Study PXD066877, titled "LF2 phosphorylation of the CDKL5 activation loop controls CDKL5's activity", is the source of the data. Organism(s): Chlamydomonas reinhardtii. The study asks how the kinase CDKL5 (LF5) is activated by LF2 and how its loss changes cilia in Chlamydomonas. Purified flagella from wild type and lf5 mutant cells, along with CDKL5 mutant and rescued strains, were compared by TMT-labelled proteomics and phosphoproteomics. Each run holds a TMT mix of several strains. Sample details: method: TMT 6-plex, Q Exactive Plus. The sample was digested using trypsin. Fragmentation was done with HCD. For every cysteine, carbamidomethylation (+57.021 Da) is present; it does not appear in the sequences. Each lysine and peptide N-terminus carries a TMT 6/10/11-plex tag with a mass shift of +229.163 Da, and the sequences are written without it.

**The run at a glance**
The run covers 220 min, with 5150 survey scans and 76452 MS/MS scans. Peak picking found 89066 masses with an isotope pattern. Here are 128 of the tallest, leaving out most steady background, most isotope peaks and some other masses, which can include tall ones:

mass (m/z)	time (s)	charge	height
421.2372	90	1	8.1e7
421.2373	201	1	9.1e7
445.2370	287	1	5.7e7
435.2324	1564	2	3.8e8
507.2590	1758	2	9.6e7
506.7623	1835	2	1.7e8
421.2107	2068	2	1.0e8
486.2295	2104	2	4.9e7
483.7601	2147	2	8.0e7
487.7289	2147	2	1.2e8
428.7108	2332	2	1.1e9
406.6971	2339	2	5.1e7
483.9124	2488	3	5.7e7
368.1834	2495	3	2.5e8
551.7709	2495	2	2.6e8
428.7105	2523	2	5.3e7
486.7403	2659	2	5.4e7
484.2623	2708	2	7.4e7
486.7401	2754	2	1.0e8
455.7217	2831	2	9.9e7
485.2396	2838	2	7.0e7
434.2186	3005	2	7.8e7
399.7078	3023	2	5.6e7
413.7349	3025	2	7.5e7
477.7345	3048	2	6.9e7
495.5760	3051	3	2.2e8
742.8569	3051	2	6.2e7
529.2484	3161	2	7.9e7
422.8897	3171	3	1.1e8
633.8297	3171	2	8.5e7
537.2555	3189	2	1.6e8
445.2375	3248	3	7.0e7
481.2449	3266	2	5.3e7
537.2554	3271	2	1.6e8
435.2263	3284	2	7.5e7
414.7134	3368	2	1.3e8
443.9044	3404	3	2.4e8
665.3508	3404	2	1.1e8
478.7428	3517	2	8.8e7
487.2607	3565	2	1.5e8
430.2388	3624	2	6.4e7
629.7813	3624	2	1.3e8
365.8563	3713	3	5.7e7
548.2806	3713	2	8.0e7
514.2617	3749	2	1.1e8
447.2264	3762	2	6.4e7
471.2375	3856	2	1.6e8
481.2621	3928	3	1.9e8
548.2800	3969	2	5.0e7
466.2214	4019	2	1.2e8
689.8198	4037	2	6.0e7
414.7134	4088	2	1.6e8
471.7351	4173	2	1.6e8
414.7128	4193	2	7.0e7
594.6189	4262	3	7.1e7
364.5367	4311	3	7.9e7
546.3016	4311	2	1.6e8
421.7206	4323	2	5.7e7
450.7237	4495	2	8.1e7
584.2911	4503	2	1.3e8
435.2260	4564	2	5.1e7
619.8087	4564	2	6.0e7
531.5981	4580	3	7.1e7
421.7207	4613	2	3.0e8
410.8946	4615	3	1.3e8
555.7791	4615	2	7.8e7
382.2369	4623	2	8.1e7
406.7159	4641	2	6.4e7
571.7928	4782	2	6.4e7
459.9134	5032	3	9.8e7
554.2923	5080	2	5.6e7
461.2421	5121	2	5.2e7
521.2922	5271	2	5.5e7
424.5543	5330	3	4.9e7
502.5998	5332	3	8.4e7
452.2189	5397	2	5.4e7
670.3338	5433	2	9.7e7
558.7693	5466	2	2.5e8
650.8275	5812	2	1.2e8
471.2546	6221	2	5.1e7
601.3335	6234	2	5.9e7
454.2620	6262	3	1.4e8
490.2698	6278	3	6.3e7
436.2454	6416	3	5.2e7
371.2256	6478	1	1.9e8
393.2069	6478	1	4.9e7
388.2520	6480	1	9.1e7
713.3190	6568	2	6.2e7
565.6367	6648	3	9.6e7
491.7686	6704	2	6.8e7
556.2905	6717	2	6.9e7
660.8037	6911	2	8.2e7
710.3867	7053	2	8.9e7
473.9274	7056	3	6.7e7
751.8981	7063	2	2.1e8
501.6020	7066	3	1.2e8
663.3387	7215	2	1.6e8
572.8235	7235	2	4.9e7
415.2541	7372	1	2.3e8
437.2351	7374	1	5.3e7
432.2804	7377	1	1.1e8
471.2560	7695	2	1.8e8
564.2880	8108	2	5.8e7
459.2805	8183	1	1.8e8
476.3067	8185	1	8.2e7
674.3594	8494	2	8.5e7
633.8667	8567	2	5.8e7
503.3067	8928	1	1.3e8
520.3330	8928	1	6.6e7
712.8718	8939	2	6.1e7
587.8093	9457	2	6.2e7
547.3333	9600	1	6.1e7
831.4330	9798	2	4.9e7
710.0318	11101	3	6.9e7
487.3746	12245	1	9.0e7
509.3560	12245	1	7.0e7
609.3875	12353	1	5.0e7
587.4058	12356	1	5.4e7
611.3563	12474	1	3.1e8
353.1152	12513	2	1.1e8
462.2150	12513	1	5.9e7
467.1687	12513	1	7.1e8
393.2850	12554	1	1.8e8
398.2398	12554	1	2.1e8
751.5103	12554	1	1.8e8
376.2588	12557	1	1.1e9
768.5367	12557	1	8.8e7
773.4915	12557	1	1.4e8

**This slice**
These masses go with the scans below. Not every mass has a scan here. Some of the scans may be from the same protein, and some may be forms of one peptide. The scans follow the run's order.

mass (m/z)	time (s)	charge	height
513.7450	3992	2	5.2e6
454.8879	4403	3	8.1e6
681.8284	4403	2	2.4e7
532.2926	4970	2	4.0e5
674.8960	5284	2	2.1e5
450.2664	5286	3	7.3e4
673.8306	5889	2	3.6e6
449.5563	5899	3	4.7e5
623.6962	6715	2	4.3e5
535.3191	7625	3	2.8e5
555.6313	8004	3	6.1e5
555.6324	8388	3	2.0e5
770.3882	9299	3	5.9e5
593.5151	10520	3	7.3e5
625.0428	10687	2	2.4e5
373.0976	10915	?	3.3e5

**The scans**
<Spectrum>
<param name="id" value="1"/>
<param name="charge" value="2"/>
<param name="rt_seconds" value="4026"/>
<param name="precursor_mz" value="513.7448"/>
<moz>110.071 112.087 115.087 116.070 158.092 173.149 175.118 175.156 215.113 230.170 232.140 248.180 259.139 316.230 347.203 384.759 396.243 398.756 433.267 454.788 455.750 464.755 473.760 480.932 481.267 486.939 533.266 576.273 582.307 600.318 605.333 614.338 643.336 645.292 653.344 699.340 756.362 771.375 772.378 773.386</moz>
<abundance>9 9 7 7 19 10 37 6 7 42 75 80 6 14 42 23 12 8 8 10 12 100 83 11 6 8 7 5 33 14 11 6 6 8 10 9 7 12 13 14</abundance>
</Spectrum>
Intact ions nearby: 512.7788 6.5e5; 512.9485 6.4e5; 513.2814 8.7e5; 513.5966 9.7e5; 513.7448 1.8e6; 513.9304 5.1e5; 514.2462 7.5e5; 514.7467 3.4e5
Possible sequences:
- PS[Phospho]ADATR [0.99]
From: Outer dynein arm protein 1 (ODA1, A8JF70)
Fragment assignments: R-NH3 immonium 112.087, y1-NH3 158.092, y1 175.118, whole tag 230.170, y2-NH3 259.139, y3 347.203, b2-H3PO4 396.243, precursor-H3PO4 2+ 464.755, y5 533.266, b4-H3PO4 582.307, b5-H3PO4 653.344

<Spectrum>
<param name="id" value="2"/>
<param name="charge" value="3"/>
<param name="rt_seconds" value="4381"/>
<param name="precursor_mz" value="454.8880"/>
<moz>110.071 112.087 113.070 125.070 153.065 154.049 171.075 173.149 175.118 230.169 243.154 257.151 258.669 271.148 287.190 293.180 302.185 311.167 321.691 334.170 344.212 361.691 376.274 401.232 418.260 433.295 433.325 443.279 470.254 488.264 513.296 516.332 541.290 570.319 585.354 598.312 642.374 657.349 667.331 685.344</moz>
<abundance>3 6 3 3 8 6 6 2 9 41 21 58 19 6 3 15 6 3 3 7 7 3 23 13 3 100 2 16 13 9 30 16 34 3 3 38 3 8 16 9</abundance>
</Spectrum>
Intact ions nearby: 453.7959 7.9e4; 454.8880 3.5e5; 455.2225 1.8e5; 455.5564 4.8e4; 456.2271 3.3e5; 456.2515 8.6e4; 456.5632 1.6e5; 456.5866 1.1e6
Possible sequences:
- GGGS[Phospho]AGSM[Oxidation]GK [0.85]
- GGGSAGS[Phospho]M[Oxidation]GK [0.10]
From: Outer dynein arm protein 1 (ODA1, A8JF70)
Fragment assignments (top candidate): whole tag 230.169, b1 287.190, b2 344.212, y1 376.274, b3 401.232, y2 433.295, b4-H3PO4 470.254, y3-CH4SO 516.332, b5-H3PO4 541.290, b6-H3PO4 598.312, b7-H3PO4 685.344

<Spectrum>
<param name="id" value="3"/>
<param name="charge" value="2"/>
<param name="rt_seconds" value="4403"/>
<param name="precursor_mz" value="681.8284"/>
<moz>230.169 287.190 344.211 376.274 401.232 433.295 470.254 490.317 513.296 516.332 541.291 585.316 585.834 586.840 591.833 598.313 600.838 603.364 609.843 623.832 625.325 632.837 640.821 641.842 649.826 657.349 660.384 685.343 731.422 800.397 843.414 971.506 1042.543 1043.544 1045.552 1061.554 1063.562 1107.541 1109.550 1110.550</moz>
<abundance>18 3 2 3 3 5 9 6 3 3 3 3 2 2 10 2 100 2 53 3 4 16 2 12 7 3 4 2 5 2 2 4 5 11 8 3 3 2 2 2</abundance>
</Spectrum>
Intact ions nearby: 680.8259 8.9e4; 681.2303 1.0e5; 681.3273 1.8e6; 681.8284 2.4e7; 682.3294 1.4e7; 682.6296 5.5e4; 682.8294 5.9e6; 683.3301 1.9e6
The same neutral mass as scan 2, at another charge and at about the same time. Shared peaks include that scan's b1, b2, b3, y1 and y2.
Possible sequences:
- GGGS[Phospho]AGSM[Oxidation]GK [0.85]
From: Outer dynein arm protein 1 (ODA1, A8JF70)
Fragment assignments: whole tag 230.169, b1 287.190, b2 344.211, y1 376.274, b3 401.232, y2 433.295, b4-H3PO4 470.254, y3-CH4SO 516.332, b5-H3PO4 541.291, b6-H3PO4 598.313, y4-CH4SO 603.364, precursor-H3PO4 2+ 632.837, precursor-CH4SO 2+ 649.826, y5-CH4SO 660.384, b7-H3PO4 685.343, y6-CH4SO 731.422

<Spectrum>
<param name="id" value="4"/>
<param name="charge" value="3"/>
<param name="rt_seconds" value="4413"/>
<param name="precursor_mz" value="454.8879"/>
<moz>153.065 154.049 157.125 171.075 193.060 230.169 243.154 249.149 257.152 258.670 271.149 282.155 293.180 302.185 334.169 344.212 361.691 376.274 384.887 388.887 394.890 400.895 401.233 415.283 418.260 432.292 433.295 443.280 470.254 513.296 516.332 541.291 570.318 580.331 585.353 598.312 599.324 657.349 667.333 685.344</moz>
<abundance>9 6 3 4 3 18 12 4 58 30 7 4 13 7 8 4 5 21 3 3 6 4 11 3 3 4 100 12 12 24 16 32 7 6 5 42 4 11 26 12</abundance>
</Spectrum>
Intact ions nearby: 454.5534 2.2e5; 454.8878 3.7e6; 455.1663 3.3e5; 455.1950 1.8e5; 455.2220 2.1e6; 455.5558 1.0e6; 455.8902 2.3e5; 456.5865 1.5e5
Same precursor as scan 2. The peaks in common include scan 2's b2, b3, y1 and y2.
Possible sequences:
- GGGS[Phospho]AGSM[Oxidation]GK [0.99]
From: Outer dynein arm protein 1 (ODA1, A8JF70)
Fragment assignments: whole tag 230.169, y3-NH3 2+ 282.155, b2 344.212, y1 376.274, b3 401.233, y2-H2O 415.283, y2 433.295, b4-H3PO4 470.254, y3-CH4SO 516.332, b5-H3PO4 541.291, y3 580.331, b6-H3PO4 598.312, b7-H3PO4 685.344

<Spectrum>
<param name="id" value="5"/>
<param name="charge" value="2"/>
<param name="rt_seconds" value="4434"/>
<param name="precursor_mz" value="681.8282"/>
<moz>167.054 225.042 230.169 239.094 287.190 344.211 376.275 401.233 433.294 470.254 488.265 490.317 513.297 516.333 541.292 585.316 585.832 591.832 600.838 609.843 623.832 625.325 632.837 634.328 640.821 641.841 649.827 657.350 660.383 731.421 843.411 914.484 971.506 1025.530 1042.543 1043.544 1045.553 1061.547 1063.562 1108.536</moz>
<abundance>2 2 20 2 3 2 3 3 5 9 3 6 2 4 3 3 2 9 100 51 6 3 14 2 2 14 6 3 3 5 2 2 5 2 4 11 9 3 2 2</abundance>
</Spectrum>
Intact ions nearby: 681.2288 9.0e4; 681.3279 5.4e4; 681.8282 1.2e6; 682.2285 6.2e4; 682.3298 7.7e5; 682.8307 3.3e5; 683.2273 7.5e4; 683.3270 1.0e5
The same neutral mass as scan 4, at another charge and at about the same time. A modification may sit on another residue here, which would move the fragments between the two sites. Shared peaks include scan 4's b2, b3, y1 and y2.
Possible sequences:
- GGGSAGS[Phospho]M[Oxidation]GK [0.65]
- GGGS[Phospho]AGSM[Oxidation]GK [0.20]
From: Outer dynein arm protein 1 (ODA1, A8JF70)
Fragment assignments (top candidate): whole tag 230.169, b1 287.190, b2 344.211, y1 376.275, b3 401.233, y2 433.294, b4-H2O 470.254, b4 488.265, y3-CH4SO 516.333, b5-H2O 541.292, precursor-H3PO4 2+ 632.837, precursor-CH4SO 2+ 649.827

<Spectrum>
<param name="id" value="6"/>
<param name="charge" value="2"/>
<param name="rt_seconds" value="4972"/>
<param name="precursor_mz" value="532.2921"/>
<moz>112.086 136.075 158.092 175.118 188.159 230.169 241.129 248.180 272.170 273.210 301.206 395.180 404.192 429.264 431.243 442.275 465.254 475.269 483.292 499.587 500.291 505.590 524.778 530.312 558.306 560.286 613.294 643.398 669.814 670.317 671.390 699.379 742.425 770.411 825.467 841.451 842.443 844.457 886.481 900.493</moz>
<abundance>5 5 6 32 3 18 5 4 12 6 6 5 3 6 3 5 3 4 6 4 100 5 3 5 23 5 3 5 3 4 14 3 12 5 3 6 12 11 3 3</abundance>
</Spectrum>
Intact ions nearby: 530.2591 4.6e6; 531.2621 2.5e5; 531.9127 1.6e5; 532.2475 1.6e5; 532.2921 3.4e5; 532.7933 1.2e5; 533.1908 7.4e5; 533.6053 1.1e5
Possible sequences:
- AQELAM[Oxidation]R [0.99]
From: Outer dynein arm protein 1 (ODA1, A8JF70)
Fragment assignments: R-NH3 immonium 112.086, y1-NH3 158.092, y1 175.118, whole tag 230.169, a1 273.210, b1 301.206, b2 429.264, y4-CH4SO 442.275, precursor-CH4SO 2+ 500.291, a3 530.312, b3 558.306, a4 643.398, b4 671.390, y6-CH4SO 699.379, b5 742.425, b6-CH4SO 825.467

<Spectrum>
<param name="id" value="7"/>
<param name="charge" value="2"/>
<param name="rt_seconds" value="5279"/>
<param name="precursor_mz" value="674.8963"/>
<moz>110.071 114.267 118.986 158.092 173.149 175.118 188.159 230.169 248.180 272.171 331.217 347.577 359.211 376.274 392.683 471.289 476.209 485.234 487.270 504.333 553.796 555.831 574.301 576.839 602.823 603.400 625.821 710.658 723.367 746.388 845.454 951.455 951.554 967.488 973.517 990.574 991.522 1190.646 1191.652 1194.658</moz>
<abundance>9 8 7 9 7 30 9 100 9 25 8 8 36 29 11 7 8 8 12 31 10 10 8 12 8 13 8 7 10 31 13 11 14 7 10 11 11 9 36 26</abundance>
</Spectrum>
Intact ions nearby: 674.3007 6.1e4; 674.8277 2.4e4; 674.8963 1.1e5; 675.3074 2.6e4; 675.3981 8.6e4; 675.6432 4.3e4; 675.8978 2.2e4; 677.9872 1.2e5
Possible sequences:
- EQSTAVQK [0.99]
From: Outer dynein arm protein 1 (ODA1, A8JF70)
Fragment assignments: whole tag 230.169, a1 331.217, b1 359.211, y1 376.274, b2 487.270, y2 504.333, b3 574.301, y3 603.400, b5 746.388, b6 845.454, b7 973.517, y7 990.574

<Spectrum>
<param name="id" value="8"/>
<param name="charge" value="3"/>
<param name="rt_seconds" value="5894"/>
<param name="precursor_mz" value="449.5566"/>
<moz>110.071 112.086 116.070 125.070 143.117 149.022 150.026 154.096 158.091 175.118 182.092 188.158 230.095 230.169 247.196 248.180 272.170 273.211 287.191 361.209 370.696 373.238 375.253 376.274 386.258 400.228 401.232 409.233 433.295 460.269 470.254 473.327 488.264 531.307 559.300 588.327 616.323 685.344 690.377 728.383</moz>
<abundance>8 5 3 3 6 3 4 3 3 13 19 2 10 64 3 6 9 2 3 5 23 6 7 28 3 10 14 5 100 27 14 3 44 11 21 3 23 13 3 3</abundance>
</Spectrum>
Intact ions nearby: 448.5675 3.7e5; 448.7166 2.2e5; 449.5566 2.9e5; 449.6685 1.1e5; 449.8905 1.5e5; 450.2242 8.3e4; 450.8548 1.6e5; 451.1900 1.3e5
Relative to scan 4, this peptide measures about 15.99 Da lighter. The peaks in common include scan 4's b3, y1 and y2.
Possible sequences:
- GGGSAGS[Phospho]MGK [0.99]
From: Outer dynein arm protein 1 (ODA1, A8JF70)
Fragment assignments: whole tag 230.169, b1 287.191, a3 373.238, y1 376.274, b3 401.232, y2 433.295, a4 460.269, b4-H2O 470.254, b4 488.264, a5 531.307, b5 559.300, a6 588.327, b6 616.323, b7-H3PO4 685.344, y5-H3PO4 690.377

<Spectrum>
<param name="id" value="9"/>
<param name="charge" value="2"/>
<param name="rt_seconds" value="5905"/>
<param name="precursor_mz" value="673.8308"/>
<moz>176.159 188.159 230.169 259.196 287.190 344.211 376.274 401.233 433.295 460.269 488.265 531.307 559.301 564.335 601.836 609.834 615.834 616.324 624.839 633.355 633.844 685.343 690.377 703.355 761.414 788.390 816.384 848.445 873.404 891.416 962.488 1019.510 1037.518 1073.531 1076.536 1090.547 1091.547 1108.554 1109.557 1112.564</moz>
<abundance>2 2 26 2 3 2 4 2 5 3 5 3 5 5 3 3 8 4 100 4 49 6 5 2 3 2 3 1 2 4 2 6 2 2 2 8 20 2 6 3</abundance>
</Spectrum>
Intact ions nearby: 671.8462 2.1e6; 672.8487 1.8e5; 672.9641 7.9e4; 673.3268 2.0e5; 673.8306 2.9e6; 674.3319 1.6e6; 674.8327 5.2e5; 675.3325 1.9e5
Same neutral mass as scan 8, at another charge and at about the same time. Recurring here: that scan's b1, b3, b4, b5, b6, y1 and y2.
Possible sequences:
- GGGSAGS[Phospho]MGK [0.99]
From: Outer dynein arm protein 1 (ODA1, A8JF70)
Fragment assignments: whole tag 230.169, a1 259.196, b1 287.190, b2 344.211, y1 376.274, b3 401.233, y2 433.295, a4 460.269, b4 488.265, a5 531.307, b5 559.301, y3 564.335, b6 616.324, precursor-H3PO4 2+ 624.839, y4-H3PO4 633.355, b7-H3PO4 685.343, y5-H3PO4 690.377, y6-H3PO4 761.414, b8-H3PO4 816.384, y7-H3PO4 848.445, b9-H3PO4 873.404, y9-H3PO4 962.488

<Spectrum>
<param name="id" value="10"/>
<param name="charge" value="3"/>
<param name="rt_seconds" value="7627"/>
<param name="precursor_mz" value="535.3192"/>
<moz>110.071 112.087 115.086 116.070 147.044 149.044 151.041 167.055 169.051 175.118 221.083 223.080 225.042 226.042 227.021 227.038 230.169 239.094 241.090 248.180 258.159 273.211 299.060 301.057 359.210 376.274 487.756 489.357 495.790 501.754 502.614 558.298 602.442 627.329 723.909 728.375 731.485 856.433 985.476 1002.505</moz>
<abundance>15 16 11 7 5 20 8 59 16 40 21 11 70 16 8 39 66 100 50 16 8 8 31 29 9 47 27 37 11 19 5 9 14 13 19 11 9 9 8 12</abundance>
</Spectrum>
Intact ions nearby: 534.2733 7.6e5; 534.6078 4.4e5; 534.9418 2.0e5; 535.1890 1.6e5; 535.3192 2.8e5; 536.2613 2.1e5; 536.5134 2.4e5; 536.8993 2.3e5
Possible sequences:
- ERETQELLK [0.99]
From: Outer dynein arm protein 1 (ODA1, A8JF70)
Fragment assignments: R-NH3 immonium 112.087, whole tag 230.169, b2 2+ 258.159, b1 359.210, y1 376.274, y2 489.357, b6 2+ 501.754, b7 2+ 558.298, y3 602.442, b3-NH3 627.329, b4-NH3 728.375, y4 731.485, b5-NH3 856.433, b6-NH3 985.476, b6 1002.505

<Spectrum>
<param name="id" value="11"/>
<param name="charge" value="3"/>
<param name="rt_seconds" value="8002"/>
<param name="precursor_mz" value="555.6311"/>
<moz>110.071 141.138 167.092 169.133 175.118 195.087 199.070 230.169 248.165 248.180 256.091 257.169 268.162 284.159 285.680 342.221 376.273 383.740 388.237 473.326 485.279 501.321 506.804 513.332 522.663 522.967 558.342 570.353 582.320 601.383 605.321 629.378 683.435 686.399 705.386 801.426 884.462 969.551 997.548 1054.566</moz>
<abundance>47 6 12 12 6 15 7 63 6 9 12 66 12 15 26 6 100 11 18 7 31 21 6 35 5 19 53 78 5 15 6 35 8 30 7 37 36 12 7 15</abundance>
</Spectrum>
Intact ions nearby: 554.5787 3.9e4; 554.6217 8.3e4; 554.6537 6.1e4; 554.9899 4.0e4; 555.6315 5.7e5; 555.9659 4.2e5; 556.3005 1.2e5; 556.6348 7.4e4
Possible sequences:
- GTLGAGDT[Phospho]LGHK [0.99]
From: Outer dynein arm protein 1 (ODA1, A8JF70)
Fragment assignments: H immonium 110.071, int. GH-CO 167.092, int. GH 195.087, whole tag 230.169, y2 2+ 257.169, y3 2+ 285.680, y4 2+ 342.221, y1 376.273, y5-H3PO4 2+ 383.740, b2 388.237, a3 473.326, b3 501.321, y2 513.332, precursor-H3PO4 3+ 522.967, b4 558.342, y3 570.353, a5 601.383, b5 629.378, y4 683.435, b6 686.399, b7 801.426, b8-H3PO4 884.462, b9-H3PO4 997.548, b10-H3PO4 1054.566

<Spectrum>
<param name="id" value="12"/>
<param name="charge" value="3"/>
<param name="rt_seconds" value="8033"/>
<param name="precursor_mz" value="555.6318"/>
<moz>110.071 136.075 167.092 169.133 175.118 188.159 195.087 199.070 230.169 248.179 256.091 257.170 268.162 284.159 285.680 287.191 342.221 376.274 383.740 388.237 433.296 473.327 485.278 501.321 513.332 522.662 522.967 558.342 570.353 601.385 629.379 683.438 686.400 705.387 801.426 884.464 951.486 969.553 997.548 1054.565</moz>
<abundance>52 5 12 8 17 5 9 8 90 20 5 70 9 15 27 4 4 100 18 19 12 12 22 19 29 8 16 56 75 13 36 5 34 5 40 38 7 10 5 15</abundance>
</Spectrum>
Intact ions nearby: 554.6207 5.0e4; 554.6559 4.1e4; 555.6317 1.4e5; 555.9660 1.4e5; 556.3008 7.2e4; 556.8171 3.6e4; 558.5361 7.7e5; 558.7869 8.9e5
The same precursor as scan 11. The peaks in common include that scan's b7, y1, y2, y2 2+, y3, y3 2+, y4 and y4 2+.
Possible sequences:
- GTLGAGDT[Phospho]LGHK [0.99]
From: Outer dynein arm protein 1 (ODA1, A8JF70)
Fragment assignments: H immonium 110.071, int. GH-CO 167.092, int. GH 195.087, whole tag 230.169, y2 2+ 257.170, y3 2+ 285.680, b1 287.191, y4 2+ 342.221, y1 376.274, y5-H3PO4 2+ 383.740, b2 388.237, a3 473.327, b3 501.321, y2 513.332, precursor-H3PO4 3+ 522.967, b4 558.342, y3 570.353, a5 601.385, b5 629.379, y4 683.438, b6 686.400, b7 801.426, b8-H3PO4 884.464, b9-H3PO4 997.548, b10-H3PO4 1054.565

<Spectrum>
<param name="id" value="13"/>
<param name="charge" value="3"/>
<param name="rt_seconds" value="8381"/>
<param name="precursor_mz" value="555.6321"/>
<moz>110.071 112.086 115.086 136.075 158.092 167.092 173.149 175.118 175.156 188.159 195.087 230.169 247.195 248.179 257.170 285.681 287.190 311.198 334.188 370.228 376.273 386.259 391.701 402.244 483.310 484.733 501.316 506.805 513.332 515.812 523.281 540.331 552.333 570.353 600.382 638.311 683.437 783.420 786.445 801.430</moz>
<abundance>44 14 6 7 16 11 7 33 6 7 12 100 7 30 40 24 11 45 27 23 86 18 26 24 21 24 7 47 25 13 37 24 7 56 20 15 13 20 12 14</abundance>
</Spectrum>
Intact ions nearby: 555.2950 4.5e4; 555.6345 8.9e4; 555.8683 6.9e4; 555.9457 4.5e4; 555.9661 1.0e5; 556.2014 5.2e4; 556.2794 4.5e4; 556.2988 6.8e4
Same precursor as scan 12, but 6 min later. A modification may sit on another residue here, which would move the fragments between the two sites. The peaks in common include scan 12's b1, y1, y2, y2 2+, y3, y3 2+ and y4.
Possible sequences:
- GT[Phospho]LGAGDTLGHK [0.99]
From: Outer dynein arm protein 1 (ODA1, A8JF70)
Fragment assignments: H immonium 110.071, int. GH-CO 167.092, int. GH 195.087, whole tag 230.169, y2 2+ 257.170, y3 2+ 285.681, b1 287.190, b2-H3PO4 370.228, y1 376.273, b3-H3PO4 483.310, y2 513.332, b4-H3PO4 540.331, y3 570.353, b4 638.311, y4 683.437, b7-H3PO4 783.420

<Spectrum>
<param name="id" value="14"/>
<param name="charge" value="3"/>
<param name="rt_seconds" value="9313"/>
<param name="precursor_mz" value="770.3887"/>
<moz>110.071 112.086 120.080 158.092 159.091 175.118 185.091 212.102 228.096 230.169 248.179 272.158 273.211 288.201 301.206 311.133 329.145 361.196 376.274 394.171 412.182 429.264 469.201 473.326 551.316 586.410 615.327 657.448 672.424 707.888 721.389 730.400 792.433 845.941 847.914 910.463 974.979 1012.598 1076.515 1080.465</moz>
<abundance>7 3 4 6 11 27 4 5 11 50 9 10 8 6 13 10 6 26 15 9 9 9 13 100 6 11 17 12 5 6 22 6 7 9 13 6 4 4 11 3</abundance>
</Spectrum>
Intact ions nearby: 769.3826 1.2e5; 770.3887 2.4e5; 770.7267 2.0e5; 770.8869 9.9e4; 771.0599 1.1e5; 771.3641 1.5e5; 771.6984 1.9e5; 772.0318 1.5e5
Possible sequences:
- AQADKEQQGFEEEWR [0.99]
From: Outer dynein arm protein 1 (ODA1, A8JF70)
Fragment assignments: R-NH3 immonium 112.086, F immonium 120.080, y1-NH3 158.092, W immonium 159.091, y1 175.118, whole tag 230.169, a1 273.211, b1 301.206, y2 361.196, b2 429.264, b6 2+ 551.316, b4 615.327, b9 2+ 707.888, b11 2+ 845.941, y11 2+ 847.914, b12 2+ 910.463, b13 2+ 974.979, y8 1080.465

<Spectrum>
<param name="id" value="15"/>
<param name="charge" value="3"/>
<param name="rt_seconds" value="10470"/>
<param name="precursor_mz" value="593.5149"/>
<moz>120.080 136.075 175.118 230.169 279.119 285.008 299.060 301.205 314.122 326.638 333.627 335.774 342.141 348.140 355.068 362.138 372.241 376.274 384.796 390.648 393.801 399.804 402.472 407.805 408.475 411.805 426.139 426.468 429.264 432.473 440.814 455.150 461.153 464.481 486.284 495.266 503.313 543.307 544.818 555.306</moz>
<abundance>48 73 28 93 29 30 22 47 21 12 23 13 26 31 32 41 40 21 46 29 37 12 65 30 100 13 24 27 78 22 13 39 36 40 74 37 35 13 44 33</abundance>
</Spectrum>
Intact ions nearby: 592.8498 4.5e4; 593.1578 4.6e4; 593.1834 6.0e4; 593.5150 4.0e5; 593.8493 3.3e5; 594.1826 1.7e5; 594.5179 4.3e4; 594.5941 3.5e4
Possible sequences: no peptide assigned

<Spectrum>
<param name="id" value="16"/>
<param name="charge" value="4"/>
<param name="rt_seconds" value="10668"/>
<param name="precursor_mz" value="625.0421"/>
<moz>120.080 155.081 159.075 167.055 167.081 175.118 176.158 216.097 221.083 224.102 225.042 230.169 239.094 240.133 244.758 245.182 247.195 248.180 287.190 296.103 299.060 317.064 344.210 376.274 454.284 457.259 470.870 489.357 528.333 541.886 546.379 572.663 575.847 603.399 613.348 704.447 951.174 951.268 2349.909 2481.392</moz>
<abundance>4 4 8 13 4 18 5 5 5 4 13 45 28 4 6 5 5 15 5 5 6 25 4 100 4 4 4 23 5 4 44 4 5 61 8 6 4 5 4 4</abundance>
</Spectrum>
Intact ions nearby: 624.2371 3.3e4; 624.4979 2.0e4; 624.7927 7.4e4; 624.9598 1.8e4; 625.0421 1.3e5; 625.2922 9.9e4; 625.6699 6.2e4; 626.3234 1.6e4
Possible sequences: none found

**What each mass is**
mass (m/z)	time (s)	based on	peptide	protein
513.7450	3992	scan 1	PS[Phospho]ADATR	ODA1
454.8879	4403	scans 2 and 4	GGGS[Phospho]AGSM[Oxidation]GK	ODA1
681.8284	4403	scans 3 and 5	GGGS[Phospho]AGSM[Oxidation]GK	ODA1
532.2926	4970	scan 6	AQELAM[Oxidation]R	ODA1
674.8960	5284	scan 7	EQSTAVQK	ODA1
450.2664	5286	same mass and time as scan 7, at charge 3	EQSTAVQK	ODA1
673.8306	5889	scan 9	GGGSAGS[Phospho]MGK	ODA1
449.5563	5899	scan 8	GGGSAGS[Phospho]MGK	ODA1
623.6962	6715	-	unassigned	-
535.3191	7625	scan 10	ERETQELLK	ODA1
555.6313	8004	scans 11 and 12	GTLGAGDT[Phospho]LGHK	ODA1
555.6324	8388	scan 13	GT[Phospho]LGAGDTLGHK	ODA1
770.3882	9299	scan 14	AQADKEQQGFEEEWR	ODA1
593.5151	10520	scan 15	unassigned	-
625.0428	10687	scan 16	unassigned	-
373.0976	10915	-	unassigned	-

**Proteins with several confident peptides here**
- Scans 1, 2, 3, 4, 5, 6, 7, 8, 9, 10, 11, 12, 13 and 14: 7 peptides of Outer dynein arm protein 1 (ODA1, A8JF70). These scans cover residues 2-30, 123-130, 214-228 and 246-261 of its 552 residues.